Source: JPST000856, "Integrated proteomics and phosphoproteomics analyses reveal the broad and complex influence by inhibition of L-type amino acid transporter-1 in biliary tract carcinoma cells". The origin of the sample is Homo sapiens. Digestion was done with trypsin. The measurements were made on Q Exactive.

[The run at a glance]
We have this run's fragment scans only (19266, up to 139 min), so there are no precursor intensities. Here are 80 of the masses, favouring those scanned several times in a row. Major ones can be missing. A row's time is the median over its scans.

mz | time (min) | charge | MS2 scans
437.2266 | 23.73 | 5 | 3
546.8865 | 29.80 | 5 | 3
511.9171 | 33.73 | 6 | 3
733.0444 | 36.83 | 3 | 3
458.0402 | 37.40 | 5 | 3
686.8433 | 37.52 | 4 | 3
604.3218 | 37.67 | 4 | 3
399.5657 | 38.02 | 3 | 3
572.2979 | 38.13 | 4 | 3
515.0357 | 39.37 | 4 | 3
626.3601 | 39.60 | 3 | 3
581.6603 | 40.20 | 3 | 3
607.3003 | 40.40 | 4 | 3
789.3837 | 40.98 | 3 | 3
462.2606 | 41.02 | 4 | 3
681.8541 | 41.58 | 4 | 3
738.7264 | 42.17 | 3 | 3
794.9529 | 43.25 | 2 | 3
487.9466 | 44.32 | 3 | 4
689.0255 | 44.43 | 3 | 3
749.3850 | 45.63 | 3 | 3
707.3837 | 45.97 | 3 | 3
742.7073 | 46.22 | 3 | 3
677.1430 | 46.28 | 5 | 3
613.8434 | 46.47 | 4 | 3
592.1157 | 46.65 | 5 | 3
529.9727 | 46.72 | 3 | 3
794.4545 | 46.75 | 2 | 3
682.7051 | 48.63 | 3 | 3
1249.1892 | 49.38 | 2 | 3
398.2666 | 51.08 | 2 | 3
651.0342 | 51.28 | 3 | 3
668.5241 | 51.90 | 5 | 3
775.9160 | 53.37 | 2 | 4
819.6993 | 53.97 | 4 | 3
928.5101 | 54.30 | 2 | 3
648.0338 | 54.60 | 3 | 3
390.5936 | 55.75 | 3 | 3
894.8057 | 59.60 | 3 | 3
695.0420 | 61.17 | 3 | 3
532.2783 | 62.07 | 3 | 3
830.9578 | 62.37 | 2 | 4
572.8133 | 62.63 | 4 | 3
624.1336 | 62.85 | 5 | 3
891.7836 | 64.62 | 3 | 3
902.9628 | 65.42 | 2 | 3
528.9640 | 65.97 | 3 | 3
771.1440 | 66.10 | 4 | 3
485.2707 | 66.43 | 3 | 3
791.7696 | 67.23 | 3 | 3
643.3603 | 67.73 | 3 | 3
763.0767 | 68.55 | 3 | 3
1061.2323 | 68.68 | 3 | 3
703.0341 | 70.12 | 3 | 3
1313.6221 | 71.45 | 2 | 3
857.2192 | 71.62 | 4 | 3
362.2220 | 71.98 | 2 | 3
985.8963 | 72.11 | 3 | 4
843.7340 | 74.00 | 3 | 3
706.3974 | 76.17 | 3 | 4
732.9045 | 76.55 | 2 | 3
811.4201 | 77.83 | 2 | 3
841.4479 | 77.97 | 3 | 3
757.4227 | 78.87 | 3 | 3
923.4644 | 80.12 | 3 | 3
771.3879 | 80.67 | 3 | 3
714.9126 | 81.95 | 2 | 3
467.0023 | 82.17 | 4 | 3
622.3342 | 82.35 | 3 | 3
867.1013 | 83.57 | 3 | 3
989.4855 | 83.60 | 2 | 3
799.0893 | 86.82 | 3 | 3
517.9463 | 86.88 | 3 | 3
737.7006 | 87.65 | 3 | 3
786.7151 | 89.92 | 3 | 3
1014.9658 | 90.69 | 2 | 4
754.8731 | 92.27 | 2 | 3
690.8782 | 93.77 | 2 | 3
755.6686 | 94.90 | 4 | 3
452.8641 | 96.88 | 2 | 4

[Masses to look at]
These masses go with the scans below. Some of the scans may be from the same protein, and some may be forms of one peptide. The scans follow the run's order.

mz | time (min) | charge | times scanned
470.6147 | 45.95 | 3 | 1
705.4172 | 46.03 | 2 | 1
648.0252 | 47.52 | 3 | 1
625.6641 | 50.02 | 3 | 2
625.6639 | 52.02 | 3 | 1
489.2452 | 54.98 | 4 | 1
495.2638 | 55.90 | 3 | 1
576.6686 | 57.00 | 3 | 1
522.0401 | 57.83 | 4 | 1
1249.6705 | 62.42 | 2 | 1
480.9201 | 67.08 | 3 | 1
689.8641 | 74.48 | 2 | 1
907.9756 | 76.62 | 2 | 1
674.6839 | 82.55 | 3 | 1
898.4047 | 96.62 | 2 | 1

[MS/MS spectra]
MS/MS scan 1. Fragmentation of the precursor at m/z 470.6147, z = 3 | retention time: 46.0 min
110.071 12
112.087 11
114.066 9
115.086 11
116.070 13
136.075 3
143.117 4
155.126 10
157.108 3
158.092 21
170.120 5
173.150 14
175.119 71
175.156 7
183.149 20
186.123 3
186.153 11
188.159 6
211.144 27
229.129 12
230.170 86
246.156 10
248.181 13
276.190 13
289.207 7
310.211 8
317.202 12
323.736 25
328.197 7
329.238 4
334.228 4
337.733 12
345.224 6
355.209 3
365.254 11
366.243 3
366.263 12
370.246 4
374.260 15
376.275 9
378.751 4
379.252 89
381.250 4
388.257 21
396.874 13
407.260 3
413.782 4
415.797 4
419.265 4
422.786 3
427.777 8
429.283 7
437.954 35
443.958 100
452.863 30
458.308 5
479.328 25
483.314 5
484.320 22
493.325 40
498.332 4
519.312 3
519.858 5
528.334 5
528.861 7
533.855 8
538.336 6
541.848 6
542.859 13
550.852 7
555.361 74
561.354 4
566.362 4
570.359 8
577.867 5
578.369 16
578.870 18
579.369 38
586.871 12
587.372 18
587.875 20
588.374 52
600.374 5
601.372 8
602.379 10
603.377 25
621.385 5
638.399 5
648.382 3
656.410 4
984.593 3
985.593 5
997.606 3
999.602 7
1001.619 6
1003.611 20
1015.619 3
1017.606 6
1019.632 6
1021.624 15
Matched peaks: y1 = 175.119, y2 = 246.156, y3 = 345.224, y4 = 458.308, y5 = 555.361, b1 = 317.202, b2^2+ = 337.733, y1-H2O = 157.108, y1-NH3 = 158.092, y2-NH3 = 229.129, y3-NH3 = 328.197, y5-NH3 = 538.336, y6-H3PO4 = 638.399, y7-H3PO4^2+ = 498.332, b3-H3PO4^2+ = 379.252, b4-H3PO4^2+ = 427.777, b5-H3PO4^2+ = 484.320, b6-H3PO4^2+ = 533.855, a1 = 289.207, p-H3PO4^3+ = 437.954, int PLV = 310.211, int PLVA = 381.250, imm R-NH3 = 112.087, cleaved tag = 230.170
Assignment: [+229.1629]-SK[+229.1629]T[+79.9663]PLVAR
Conf.: 99%

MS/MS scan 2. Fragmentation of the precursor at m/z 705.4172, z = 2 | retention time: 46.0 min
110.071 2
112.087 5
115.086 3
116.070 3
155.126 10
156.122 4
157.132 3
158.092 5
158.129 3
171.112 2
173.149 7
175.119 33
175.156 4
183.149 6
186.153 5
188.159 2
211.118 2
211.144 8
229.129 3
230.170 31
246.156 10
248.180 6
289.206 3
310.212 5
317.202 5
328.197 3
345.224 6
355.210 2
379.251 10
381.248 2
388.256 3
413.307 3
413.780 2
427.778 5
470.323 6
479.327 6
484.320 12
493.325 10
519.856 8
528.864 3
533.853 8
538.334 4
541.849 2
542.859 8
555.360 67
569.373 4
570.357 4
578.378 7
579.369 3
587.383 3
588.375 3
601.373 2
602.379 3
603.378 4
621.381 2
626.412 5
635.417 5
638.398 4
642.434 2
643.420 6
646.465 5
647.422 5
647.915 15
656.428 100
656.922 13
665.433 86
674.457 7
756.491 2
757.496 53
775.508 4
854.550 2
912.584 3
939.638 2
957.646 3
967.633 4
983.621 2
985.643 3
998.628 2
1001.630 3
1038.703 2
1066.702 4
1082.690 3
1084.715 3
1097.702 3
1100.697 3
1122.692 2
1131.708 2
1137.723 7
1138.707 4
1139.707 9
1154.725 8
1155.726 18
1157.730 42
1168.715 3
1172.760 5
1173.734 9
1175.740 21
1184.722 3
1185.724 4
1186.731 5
The same neutral mass as scan 1, in a different charge state and at about the same time. Recurring here: scan 1's b1, y1, y2, y3 and y5.
Matched peaks: y1 = 175.119, y2 = 246.156, y3 = 345.224, y5 = 555.360, b1 = 317.202, b2 = 674.457, y1-NH3 = 158.092, y2-NH3 = 229.129, y3-NH3 = 328.197, y5-NH3 = 538.334, y6-H3PO4 = 638.398, b3-H3PO4 = 757.496, b4-H3PO4 = 854.550, b4-H3PO4^2+ = 427.778, b5-H3PO4 = 967.633, b5-H3PO4^2+ = 484.320, b6-H3PO4 = 1066.702, b6-H3PO4^2+ = 533.853, b7-H3PO4^2+ = 569.373, a1 = 289.206, a2 = 646.465, p-H3PO4^2+ = 656.428, int VA = 171.112, int PL-CO = 183.149, int PL = 211.144, int PLV = 310.212, int PLVA = 381.248, imm R-NH3 = 112.087, cleaved tag = 230.170
Assignment: [+229.1629]-SK[+229.1629]T[+79.9663]PLVAR
Conf.: 99%

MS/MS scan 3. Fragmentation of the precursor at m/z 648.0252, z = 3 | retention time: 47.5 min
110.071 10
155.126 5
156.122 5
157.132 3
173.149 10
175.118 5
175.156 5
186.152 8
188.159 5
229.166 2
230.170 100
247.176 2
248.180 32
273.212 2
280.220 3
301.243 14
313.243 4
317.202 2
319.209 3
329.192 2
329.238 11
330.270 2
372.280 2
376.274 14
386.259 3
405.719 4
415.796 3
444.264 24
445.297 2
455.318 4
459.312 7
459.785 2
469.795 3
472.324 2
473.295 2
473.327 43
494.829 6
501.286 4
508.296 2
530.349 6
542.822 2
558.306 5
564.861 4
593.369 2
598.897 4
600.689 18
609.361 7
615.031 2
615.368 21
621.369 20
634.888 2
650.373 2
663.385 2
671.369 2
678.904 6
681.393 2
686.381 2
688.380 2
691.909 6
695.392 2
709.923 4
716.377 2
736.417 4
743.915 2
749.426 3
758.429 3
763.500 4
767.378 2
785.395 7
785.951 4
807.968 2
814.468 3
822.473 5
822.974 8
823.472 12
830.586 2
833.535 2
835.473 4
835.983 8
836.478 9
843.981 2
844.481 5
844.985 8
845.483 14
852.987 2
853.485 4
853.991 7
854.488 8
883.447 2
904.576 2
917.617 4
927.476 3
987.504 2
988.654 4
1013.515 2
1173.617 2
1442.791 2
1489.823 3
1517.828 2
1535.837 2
Matched peaks: y1 = 376.274, y2 = 473.327, y3 = 830.586, y3^2+ = 415.796, y4 = 917.617, y4^2+ = 459.312, y5 = 988.654, y5^2+ = 494.829, y6^2+ = 530.349, b1 = 329.238, b2 = 444.264, b3 = 501.286, b4 = 558.306, b6 = 716.377, y2-H2O = 455.318, y7-H3PO4^2+ = 564.861, y12-H3PO4^2+ = 758.429, b7-H3PO4 = 785.395, b9-H3PO4 = 927.476, b11-H3PO4^2+ = 686.381, a1 = 301.243, a3 = 473.295, a6 = 688.380, p-H3PO4^3+ = 615.368, cleaved tag = 230.170
Assignment: [+229.1629]-VDGGGTS[+79.9663]AASK[+229.1629]PK[+229.1629]
Conf.: 98%

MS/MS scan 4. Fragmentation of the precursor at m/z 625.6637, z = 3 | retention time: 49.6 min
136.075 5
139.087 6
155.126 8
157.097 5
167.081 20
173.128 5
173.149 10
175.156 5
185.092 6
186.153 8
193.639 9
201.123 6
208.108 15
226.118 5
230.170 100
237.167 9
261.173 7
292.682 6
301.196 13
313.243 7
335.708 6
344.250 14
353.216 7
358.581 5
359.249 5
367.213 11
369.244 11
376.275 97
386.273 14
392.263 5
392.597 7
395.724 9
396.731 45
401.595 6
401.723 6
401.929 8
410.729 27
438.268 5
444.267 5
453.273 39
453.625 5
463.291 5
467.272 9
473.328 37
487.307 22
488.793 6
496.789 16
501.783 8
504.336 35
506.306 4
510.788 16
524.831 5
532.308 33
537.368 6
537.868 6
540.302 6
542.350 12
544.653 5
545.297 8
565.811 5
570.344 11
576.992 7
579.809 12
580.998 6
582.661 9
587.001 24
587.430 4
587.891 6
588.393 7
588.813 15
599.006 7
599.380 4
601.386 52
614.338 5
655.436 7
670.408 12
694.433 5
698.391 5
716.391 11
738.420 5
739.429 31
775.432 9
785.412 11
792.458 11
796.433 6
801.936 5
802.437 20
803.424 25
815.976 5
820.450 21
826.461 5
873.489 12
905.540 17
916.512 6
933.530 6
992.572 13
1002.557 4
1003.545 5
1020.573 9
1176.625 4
Matched peaks: y1 = 376.275, y2 = 504.336, y3 = 601.386, y3^2+ = 301.196, b1 = 386.273, b1^2+ = 193.639, b4^2+ = 367.213, b5 = 820.450, b5^2+ = 410.729, b6 = 933.530, b6^2+ = 467.272, b7 = 1020.573, b7^2+ = 510.788, y1-NH3 = 359.249, y2-NH3 = 487.307, y3-NH3^2+ = 292.682, y4-H3PO4 = 670.408, y4-H3PO4^2+ = 335.708, b2-NH3 = 532.308, b4-NH3 = 716.391, b5-H2O = 802.437, b5-NH3 = 803.424, b5-H2O^2+ = 401.723, b6-NH3 = 916.512, b7-H2O = 1002.557, b7-NH3 = 1003.545, b7-H2O^2+ = 501.783, b8-H2O^2+ = 545.297, b9-H3PO4 = 1176.625, b9-H3PO4^2+ = 588.813, a5 = 792.458, a6 = 905.540, a7 = 992.572, int PS-CO = 157.097, int PS-H2O = 167.081, int SI-CO = 173.128, int PS = 185.092, int SI = 201.123, int PQ = 226.118, imm Y = 136.075, cleaved tag = 230.170
Assignment: [+229.1629]-RYPSSISSS[+79.9663]PQK[+229.1629]
Conf.: 75%
Close rivals: [+229.1629]-RYPSSISS[+79.9663]SPQK[+229.1629], 20%
The site of the modification is ambiguous.

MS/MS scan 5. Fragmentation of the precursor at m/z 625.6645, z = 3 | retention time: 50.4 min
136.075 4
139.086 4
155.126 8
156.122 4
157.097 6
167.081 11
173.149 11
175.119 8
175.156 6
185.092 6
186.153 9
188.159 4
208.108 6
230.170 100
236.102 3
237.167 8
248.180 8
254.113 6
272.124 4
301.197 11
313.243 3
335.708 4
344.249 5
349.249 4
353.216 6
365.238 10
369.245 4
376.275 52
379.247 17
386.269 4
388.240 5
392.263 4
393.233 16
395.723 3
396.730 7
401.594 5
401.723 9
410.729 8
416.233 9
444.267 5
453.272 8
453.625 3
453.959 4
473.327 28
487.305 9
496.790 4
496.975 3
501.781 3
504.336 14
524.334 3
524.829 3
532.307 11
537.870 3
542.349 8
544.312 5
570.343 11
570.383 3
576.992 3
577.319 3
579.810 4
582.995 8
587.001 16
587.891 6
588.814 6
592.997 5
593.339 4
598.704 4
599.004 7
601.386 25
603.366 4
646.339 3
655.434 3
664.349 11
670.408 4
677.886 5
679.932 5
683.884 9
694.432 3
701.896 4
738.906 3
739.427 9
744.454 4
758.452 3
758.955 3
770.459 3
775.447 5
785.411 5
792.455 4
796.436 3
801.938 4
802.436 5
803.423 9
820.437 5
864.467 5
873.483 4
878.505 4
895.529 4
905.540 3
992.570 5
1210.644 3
Matched peaks: y1 = 376.275, y2 = 504.336, y3 = 601.386, y3^2+ = 301.197, y5 = 775.447, b1 = 386.269, b5^2+ = 410.729, y2-NH3 = 487.305, y4-H2O = 670.408, y4-H2O^2+ = 335.708, b2-NH3 = 532.307, b5-H2O = 802.436, b5-NH3 = 803.423, b5-H2O^2+ = 401.723, b7-H3PO4^2+ = 501.781, b9-H3PO4^2+ = 588.814, p-H3PO4^3+ = 592.997, int PSS-H2O = 254.113, int PSS = 272.124, imm Y = 136.075, cleaved tag = 230.170
Assignment: [+229.1629]-RYPSSIS[+79.9663]SSPQK[+229.1629]
Conf.: 85%
Close rivals: [+229.1629]-RYPSS[+79.9663]ISSSPQK[+229.1629], 5%
The site of the modification is ambiguous.

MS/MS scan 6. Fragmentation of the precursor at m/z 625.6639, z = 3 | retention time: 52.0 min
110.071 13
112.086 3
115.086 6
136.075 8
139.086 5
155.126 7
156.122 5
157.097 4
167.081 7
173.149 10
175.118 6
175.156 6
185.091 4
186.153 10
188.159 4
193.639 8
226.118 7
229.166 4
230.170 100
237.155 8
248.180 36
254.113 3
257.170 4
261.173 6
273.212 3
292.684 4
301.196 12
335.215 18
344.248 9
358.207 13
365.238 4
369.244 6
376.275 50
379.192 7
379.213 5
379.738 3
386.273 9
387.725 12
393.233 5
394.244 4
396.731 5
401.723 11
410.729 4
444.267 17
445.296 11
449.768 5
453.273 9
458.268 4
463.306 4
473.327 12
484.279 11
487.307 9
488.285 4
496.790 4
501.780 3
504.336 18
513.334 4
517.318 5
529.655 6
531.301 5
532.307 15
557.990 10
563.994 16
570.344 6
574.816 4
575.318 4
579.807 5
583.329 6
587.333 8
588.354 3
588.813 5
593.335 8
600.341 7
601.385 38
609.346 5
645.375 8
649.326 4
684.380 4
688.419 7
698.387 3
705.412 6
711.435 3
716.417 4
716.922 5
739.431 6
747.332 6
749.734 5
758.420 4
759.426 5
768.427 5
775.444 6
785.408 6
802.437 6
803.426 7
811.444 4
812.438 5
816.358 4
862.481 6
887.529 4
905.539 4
Same precursor as scan 5, but 2 min later. A modification may sit on another residue here, which would move the fragments between the two sites. The peaks in common include that scan's b1, y1, y2, y3, y3^2+ and y5.
Matched peaks: y1 = 376.275, y2 = 504.336, y3 = 601.385, y3^2+ = 301.196, y4 = 688.419, y5 = 775.444, y6 = 862.481, y7^2+ = 488.285, b1 = 386.273, b1^2+ = 193.639, y2-NH3 = 487.307, y3-NH3^2+ = 292.684, y5-NH3 = 758.420, b2-NH3 = 532.307, b4-H3PO4^2+ = 358.207, b5-H3PO4 = 802.437, b5-H3PO4^2+ = 401.723, b6-H3PO4^2+ = 458.268, b7-H3PO4^2+ = 501.780, b9-H3PO4^2+ = 588.813, imm R-NH3 = 112.086, imm Y = 136.075, cleaved tag = 230.170
Assignment: [+229.1629]-RYPS[+79.9663]SISSSPQK[+229.1629]
Conf.: 95%

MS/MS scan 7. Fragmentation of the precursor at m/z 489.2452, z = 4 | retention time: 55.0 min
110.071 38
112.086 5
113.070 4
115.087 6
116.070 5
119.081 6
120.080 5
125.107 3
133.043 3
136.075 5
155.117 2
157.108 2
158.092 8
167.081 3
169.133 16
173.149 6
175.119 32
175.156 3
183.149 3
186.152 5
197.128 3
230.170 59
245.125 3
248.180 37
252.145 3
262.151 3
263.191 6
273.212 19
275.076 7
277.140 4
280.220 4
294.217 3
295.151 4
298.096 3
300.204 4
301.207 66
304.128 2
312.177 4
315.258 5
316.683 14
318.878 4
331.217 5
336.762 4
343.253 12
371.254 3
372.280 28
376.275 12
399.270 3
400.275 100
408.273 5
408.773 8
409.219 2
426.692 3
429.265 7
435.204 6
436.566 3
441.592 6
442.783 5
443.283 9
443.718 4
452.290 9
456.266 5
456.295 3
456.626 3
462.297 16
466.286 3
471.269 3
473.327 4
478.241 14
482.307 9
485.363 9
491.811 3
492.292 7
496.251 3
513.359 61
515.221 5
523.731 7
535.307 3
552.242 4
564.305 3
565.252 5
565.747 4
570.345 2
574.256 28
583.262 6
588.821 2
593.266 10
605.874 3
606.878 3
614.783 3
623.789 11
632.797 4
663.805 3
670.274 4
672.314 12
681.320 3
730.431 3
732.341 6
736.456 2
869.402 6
Matched peaks: y1 = 175.119, y2 = 262.151, y3 = 409.219, b1 = 301.207, b2 = 400.275, b3 = 513.359, y1-H2O = 157.108, y1-NH3 = 158.092, y2-NH3 = 245.125, y4-H3PO4 = 478.241, y5-H3PO4 = 593.266, y7-H3PO4^2+ = 443.718, y8-H3PO4^2+ = 523.731, y9-H3PO4^2+ = 574.256, y10-H3PO4^2+ = 623.789, y11-H3PO4^2+ = 672.314, a1 = 273.212, a2 = 372.280, a3 = 485.363, int PV-CO = 169.133, int PV = 197.128, int C[+57.0215]H = 298.096, imm H = 110.071, imm R-NH3 = 112.086, imm F = 120.080, imm C(cam) = 133.043, cleaved tag = 230.170
Assignment: [+229.1629]-AVLPVTC[+57.0215]HRDS[+79.9663]FSR
Conf.: 98%

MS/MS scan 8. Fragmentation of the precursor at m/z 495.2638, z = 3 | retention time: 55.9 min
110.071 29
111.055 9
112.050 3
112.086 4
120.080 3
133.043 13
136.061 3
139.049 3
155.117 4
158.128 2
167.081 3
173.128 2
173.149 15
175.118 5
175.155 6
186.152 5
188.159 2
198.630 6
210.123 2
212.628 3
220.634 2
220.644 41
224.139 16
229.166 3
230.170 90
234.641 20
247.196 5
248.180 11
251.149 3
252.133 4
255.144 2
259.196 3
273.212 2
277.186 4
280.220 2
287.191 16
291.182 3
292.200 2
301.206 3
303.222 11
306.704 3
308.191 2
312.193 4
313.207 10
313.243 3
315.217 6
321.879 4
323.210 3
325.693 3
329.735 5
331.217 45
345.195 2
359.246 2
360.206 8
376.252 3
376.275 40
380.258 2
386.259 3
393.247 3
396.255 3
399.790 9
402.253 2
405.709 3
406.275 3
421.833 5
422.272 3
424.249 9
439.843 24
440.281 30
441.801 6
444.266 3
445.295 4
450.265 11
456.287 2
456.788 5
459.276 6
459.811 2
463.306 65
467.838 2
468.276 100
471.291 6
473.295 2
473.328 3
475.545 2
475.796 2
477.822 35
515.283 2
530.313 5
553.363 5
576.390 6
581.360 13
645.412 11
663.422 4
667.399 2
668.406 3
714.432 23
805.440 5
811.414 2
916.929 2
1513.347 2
Matched peaks: y1 = 376.275, y2 = 463.306, y3 = 576.390, b1 = 331.217, b2 = 468.276, b2^2+ = 234.641, b3 = 581.360, b3^2+ = 291.182, y1-NH3 = 359.246, y2-H2O = 445.295, y4-H3PO4 = 645.412, y4-H3PO4^2+ = 323.210, y5-H3PO4 = 805.440, b2-H2O = 450.265, b5-H3PO4^2+ = 405.709, a1 = 303.222, a2 = 440.281, a3 = 553.363, int HL = 251.149, imm H = 110.071, imm C(cam) = 133.043, cleaved tag = 230.170
Assignment: [+229.1629]-THLC[+57.0215]S[+79.9663]LSK[+229.1629]
Conf.: 99%

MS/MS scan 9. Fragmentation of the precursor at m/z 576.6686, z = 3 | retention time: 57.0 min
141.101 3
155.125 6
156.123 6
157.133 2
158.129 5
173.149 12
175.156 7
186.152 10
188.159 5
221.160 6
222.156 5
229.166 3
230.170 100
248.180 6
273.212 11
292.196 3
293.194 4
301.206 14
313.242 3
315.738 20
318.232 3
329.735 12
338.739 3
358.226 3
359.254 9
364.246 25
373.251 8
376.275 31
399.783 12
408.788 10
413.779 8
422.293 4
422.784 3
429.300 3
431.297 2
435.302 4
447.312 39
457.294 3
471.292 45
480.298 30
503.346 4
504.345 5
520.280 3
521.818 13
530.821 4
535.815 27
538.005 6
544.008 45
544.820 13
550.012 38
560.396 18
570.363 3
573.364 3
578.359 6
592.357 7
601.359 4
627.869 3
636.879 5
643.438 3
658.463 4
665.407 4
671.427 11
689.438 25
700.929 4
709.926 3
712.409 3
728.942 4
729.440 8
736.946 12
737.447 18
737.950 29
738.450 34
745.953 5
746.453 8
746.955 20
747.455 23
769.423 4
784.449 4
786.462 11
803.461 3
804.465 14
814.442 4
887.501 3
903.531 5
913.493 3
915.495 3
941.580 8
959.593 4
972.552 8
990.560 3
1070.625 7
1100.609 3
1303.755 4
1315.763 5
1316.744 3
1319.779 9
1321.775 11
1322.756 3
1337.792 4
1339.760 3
Matched peaks: y1 = 376.275, y2 = 447.312, y3 = 560.396, y4 = 689.438, y5 = 804.465, y6 = 903.531, b1 = 301.206, b2 = 658.463, b2^2+ = 329.735, b5^2+ = 520.280, y2-H2O = 429.300, y4-H2O = 671.427, y7-H3PO4 = 972.552, y8-H3PO4^2+ = 665.407, b3-H3PO4^2+ = 364.246, b4-H3PO4^2+ = 413.779, b5-H3PO4 = 941.580, b5-H3PO4^2+ = 471.292, b6-H3PO4 = 1070.625, b6-H3PO4^2+ = 535.815, b7-H3PO4^2+ = 592.357, b8-H3PO4^2+ = 627.869, a1 = 273.212, p-H3PO4^3+ = 544.008, cleaved tag = 230.170
Assignment: [+229.1629]-AK[+229.1629]S[+79.9663]VDEIAK[+229.1629]
Conf.: 99%

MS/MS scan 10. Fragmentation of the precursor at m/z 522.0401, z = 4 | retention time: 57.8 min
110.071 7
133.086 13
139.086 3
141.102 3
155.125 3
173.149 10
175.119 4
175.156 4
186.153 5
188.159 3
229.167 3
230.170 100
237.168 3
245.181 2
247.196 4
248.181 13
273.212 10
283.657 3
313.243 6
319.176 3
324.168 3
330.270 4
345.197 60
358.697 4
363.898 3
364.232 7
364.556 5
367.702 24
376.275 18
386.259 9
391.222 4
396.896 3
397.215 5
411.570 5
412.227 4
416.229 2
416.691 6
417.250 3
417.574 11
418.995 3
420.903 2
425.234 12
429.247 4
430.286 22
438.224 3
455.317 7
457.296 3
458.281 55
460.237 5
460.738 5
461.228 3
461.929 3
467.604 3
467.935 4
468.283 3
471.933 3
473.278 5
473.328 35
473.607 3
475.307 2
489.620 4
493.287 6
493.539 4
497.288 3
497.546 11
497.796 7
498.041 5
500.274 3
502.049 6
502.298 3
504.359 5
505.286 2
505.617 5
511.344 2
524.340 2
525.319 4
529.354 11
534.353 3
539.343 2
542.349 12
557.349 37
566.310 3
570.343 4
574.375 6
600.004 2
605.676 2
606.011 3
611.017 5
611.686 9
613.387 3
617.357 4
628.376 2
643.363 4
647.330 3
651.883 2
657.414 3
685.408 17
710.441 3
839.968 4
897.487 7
Matched peaks: nothing assigned
Assignment: no peptide assigned

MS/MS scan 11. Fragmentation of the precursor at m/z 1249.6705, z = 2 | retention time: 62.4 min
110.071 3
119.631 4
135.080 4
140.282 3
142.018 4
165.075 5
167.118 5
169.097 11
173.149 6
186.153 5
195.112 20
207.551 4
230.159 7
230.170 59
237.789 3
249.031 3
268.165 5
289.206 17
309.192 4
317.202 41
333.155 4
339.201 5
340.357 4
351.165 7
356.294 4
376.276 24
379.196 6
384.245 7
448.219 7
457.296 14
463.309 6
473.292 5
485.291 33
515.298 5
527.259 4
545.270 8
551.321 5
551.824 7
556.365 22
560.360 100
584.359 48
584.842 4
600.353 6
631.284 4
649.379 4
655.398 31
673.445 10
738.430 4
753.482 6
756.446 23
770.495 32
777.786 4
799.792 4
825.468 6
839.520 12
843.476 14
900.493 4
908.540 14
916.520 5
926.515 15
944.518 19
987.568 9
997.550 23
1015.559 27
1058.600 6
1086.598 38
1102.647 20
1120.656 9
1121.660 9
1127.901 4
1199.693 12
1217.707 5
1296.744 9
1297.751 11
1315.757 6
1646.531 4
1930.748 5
Matched peaks: y1 = 376.276, y2 = 463.309, y3 = 560.360, y4 = 673.445, y5 = 770.495, b1 = 317.202, b3 = 485.291, b4 = 584.359, b5 = 655.398, b6 = 756.446, b7 = 843.476, b8 = 944.518, b9 = 1015.559, b10 = 1086.598, y6-H3PO4 = 839.520, y9-H3PO4 = 1120.656, y10-H3PO4 = 1217.707, b6-H2O = 738.430, b7-H2O = 825.468, b8-H2O = 926.515, b9-H2O = 997.550, a1 = 289.206, a3 = 457.296, a4 = 556.365, a9 = 987.568, a10 = 1058.600, int PP-CO = 167.118, int PA = 169.097, int PP = 195.112, int PAV = 268.165, int PAVA = 339.201, int PPPS = 379.196, cleaved tag = 230.170, y9-H3PO4 isotope = 1121.660
Assignment: [+229.1629]-SPAVATSTAAPPPPSS[+79.9663]PLPSK[+229.1629]
Conf.: 95%

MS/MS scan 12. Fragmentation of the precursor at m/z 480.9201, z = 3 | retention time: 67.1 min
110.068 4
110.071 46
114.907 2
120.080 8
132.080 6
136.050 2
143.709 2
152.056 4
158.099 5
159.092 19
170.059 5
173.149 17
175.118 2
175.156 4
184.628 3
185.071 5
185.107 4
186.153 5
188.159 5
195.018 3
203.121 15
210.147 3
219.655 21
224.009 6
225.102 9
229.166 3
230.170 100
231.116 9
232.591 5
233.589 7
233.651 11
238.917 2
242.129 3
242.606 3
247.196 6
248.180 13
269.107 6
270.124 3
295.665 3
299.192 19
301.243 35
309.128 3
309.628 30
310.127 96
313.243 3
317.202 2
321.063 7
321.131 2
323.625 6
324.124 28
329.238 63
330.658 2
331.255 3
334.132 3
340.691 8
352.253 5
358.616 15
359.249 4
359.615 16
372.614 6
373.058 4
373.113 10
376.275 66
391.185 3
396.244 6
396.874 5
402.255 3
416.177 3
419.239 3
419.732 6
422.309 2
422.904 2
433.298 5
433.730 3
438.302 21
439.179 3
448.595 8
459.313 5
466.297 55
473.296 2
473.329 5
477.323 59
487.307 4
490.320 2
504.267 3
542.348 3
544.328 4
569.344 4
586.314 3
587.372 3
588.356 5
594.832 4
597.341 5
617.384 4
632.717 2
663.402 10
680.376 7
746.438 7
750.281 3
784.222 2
Matched peaks: y1 = 376.275, y2 = 477.323, y3 = 663.402, b1 = 329.238, b2 = 466.297, b2^2+ = 233.651, b3 = 597.341, y1-NH3 = 359.249, y2-H2O = 459.313, y4-H3PO4 = 746.438, b4-H3PO4 = 680.376, b4-H3PO4^2+ = 340.691, b5-H3PO4^2+ = 433.730, a1 = 301.243, a2 = 438.302, a3 = 569.344, imm H = 110.071, imm W = 159.092, cleaved tag = 230.170
Assignment: [+229.1629]-VHMT[+79.9663]WTK[+229.1629]
Conf.: 99%

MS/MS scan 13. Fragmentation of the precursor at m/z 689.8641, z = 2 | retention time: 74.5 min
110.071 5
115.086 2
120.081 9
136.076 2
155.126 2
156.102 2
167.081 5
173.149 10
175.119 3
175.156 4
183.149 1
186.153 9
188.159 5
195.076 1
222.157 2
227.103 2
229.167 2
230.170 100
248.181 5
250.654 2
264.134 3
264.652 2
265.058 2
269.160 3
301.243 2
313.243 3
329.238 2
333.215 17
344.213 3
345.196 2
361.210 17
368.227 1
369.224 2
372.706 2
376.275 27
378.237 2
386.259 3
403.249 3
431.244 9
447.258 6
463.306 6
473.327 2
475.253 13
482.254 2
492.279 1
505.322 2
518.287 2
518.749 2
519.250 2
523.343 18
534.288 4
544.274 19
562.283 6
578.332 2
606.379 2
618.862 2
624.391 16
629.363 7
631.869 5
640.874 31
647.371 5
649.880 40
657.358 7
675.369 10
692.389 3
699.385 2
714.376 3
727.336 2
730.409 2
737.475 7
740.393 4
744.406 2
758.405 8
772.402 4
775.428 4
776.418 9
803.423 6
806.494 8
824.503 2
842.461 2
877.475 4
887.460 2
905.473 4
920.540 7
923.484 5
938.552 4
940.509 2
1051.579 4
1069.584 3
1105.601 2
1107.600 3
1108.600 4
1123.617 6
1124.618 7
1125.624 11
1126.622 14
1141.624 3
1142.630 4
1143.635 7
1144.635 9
Matched peaks: y1 = 376.275, y2 = 523.343, y3 = 624.391, y4 = 737.475, b1 = 361.210, b2 = 475.253, y3-H2O = 606.379, y5-H3PO4 = 806.494, y6-H3PO4 = 920.540, b3-H3PO4 = 544.274, b4-H3PO4 = 657.358, b5-H3PO4 = 758.405, b6-H3PO4 = 905.473, a1 = 333.215, a2 = 447.258, p-H3PO4^2+ = 640.874, imm F = 120.081, cleaved tag = 230.170
Assignment: [+229.1629]-MNS[+79.9663]LTFK[+229.1629]
Conf.: 95%

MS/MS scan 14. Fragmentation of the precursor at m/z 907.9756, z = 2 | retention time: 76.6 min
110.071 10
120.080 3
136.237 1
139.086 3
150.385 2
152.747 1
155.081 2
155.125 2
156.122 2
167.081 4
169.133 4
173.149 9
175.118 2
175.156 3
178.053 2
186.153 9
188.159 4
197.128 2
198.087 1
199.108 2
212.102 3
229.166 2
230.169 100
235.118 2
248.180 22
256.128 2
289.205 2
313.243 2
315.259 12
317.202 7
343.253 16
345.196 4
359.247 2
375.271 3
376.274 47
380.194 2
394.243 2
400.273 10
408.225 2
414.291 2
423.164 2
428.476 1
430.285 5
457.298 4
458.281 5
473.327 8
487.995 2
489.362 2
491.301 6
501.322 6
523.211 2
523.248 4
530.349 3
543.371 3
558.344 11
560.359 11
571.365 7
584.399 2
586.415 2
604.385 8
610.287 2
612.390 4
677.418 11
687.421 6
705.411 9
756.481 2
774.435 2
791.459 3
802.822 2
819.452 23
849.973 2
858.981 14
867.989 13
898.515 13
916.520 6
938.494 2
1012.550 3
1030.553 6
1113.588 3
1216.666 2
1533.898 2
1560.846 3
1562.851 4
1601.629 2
Matched peaks: y1 = 376.274, y2 = 491.301, y3 = 604.385, b1 = 343.253, b2 = 400.273, b3 = 501.322, b4 = 558.344, b5 = 705.411, b6 = 819.452, b8 = 1030.553, y1-NH3 = 359.247, y4-H3PO4 = 687.421, b9-H3PO4 = 1113.588, a1 = 315.259, a3 = 473.327, a4 = 530.349, a5 = 677.418, a6 = 791.459, p-H3PO4^2+ = 858.981, imm F = 120.080, cleaved tag = 230.169
Assignment: [+229.1629]-LGTGFNPNT[+79.9663]LDK[+229.1629]
Conf.: 99%

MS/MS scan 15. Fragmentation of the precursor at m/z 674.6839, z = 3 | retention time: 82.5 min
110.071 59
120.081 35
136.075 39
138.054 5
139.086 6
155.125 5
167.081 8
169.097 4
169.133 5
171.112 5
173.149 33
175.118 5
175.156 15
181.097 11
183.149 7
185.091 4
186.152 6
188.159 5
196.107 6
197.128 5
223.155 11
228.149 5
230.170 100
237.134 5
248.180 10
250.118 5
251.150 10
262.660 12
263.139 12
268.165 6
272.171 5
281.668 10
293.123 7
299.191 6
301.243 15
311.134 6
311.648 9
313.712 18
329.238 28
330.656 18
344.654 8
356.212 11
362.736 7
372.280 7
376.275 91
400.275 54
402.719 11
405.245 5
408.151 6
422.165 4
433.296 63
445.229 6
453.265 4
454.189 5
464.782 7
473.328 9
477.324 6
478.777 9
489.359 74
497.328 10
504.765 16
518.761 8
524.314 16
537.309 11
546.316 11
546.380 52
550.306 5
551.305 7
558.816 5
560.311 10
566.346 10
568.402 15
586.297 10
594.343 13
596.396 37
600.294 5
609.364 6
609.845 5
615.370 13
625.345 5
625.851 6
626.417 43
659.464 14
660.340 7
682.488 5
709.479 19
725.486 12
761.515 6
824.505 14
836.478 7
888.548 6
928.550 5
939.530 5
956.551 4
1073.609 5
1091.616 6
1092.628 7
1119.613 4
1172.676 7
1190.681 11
Matched peaks: y1 = 376.275, y2 = 489.359, y3 = 626.417, y3^2+ = 313.712, y4 = 725.486, y5 = 888.548, y7 = 1092.628, b2-H3PO4^2+ = 228.149, b3-H3PO4^2+ = 311.648, b6-H3PO4^2+ = 445.229, b7-H3PO4^2+ = 518.761, b8-H3PO4^2+ = 600.294, int PLG = 268.165, imm H = 110.071, imm F = 120.081, imm Y = 136.075, cleaved tag = 230.170
Assignment: [+229.1629]-S[+79.9663]RS[+79.9663]PLGFYVHLK[+229.1629]
Conf.: 98%

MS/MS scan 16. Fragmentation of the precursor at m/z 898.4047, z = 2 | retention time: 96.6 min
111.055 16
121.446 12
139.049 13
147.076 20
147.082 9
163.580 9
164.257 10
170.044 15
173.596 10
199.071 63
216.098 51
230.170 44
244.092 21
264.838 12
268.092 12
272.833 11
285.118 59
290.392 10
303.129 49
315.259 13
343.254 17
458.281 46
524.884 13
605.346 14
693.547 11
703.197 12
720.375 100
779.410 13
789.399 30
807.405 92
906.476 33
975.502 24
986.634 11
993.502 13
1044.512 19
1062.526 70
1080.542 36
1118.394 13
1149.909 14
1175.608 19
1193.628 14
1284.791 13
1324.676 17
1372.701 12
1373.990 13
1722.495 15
Matched peaks: y1 = 147.076, b1 = 343.254, b2 = 458.281, b3 = 605.346, b4 = 720.375, b5 = 807.405, b6 = 906.476, b7 = 993.502, b8 = 1080.542, b9 = 1193.628, b10 = 1324.676, y2-H3PO4 = 216.098, y3-H3PO4 = 303.129, b5-H2O = 789.399, b7-H2O = 975.502, b8-H2O = 1062.526, b9-H2O = 1175.608, a1 = 315.259, a5 = 779.410, cleaved tag = 230.170
Assignment: [+229.1629]-IDFDSVSSIMASS[+79.9663]Q
Conf.: 90%
Close rivals: [+229.1629]-IDFDSVSSIMAS[+79.9663]SQ, 5%
The site of the modification is ambiguous.

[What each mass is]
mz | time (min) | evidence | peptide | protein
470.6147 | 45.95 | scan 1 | [+229.1629]-SK[+229.1629]T[+79.9663]PLVAR | ITPRID2
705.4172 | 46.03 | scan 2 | [+229.1629]-SK[+229.1629]T[+79.9663]PLVAR | ITPRID2
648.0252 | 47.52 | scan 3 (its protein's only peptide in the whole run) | [+229.1629]-VDGGGTS[+79.9663]AASK[+229.1629]PK[+229.1629] | GPR108 (rests on one peptide)
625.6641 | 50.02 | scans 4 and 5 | [+229.1629]-RYPSSIS[+79.9663]SSPQK[+229.1629] (site uncertain) | UBAP2L
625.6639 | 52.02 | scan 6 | [+229.1629]-RYPS[+79.9663]SISSSPQK[+229.1629] | UBAP2L
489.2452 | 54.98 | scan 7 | [+229.1629]-AVLPVTC[+57.0215]HRDS[+79.9663]FSR | DOCK7
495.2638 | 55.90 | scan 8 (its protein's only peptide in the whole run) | [+229.1629]-THLC[+57.0215]S[+79.9663]LSK[+229.1629] | LIME1 (rests on one peptide)
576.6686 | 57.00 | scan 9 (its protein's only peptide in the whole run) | [+229.1629]-AK[+229.1629]S[+79.9663]VDEIAK[+229.1629] | FAM83G (rests on one peptide)
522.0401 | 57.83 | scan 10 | unlabelled | -
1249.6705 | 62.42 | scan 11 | [+229.1629]-SPAVATSTAAPPPPSS[+79.9663]PLPSK[+229.1629] | UBAP2L
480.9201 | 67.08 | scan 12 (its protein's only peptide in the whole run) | [+229.1629]-VHMT[+79.9663]WTK[+229.1629] | SLC12A6 (rests on one peptide)
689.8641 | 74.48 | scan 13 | [+229.1629]-MNS[+79.9663]LTFK[+229.1629] | DOCK7
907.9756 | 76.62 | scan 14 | [+229.1629]-LGTGFNPNT[+79.9663]LDK[+229.1629] | DOCK7
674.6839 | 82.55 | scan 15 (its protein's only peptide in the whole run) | [+229.1629]-S[+79.9663]RS[+79.9663]PLGFYVHLK[+229.1629] | RBM12B (rests on one peptide)
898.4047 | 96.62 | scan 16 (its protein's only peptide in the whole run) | [+229.1629]-IDFDSVSSIMASS[+79.9663]Q (site uncertain) | EIF3K (rests on one peptide)

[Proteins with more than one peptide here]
- Scans 4, 5, 6 and 11: 2 peptides of Ubiquitin-associated protein 2-like (UBAP2L, Q14157). These scans cover residues 439-459 and 601-612 of its 1087 residues.
- Scans 7, 13 and 14: 3 peptides of Dedicator of cytokinesis protein 7 (DOCK7, Q96N67). These scans cover residues 134-145, 1381-1387 and 2119-2132 of its 2140 residues.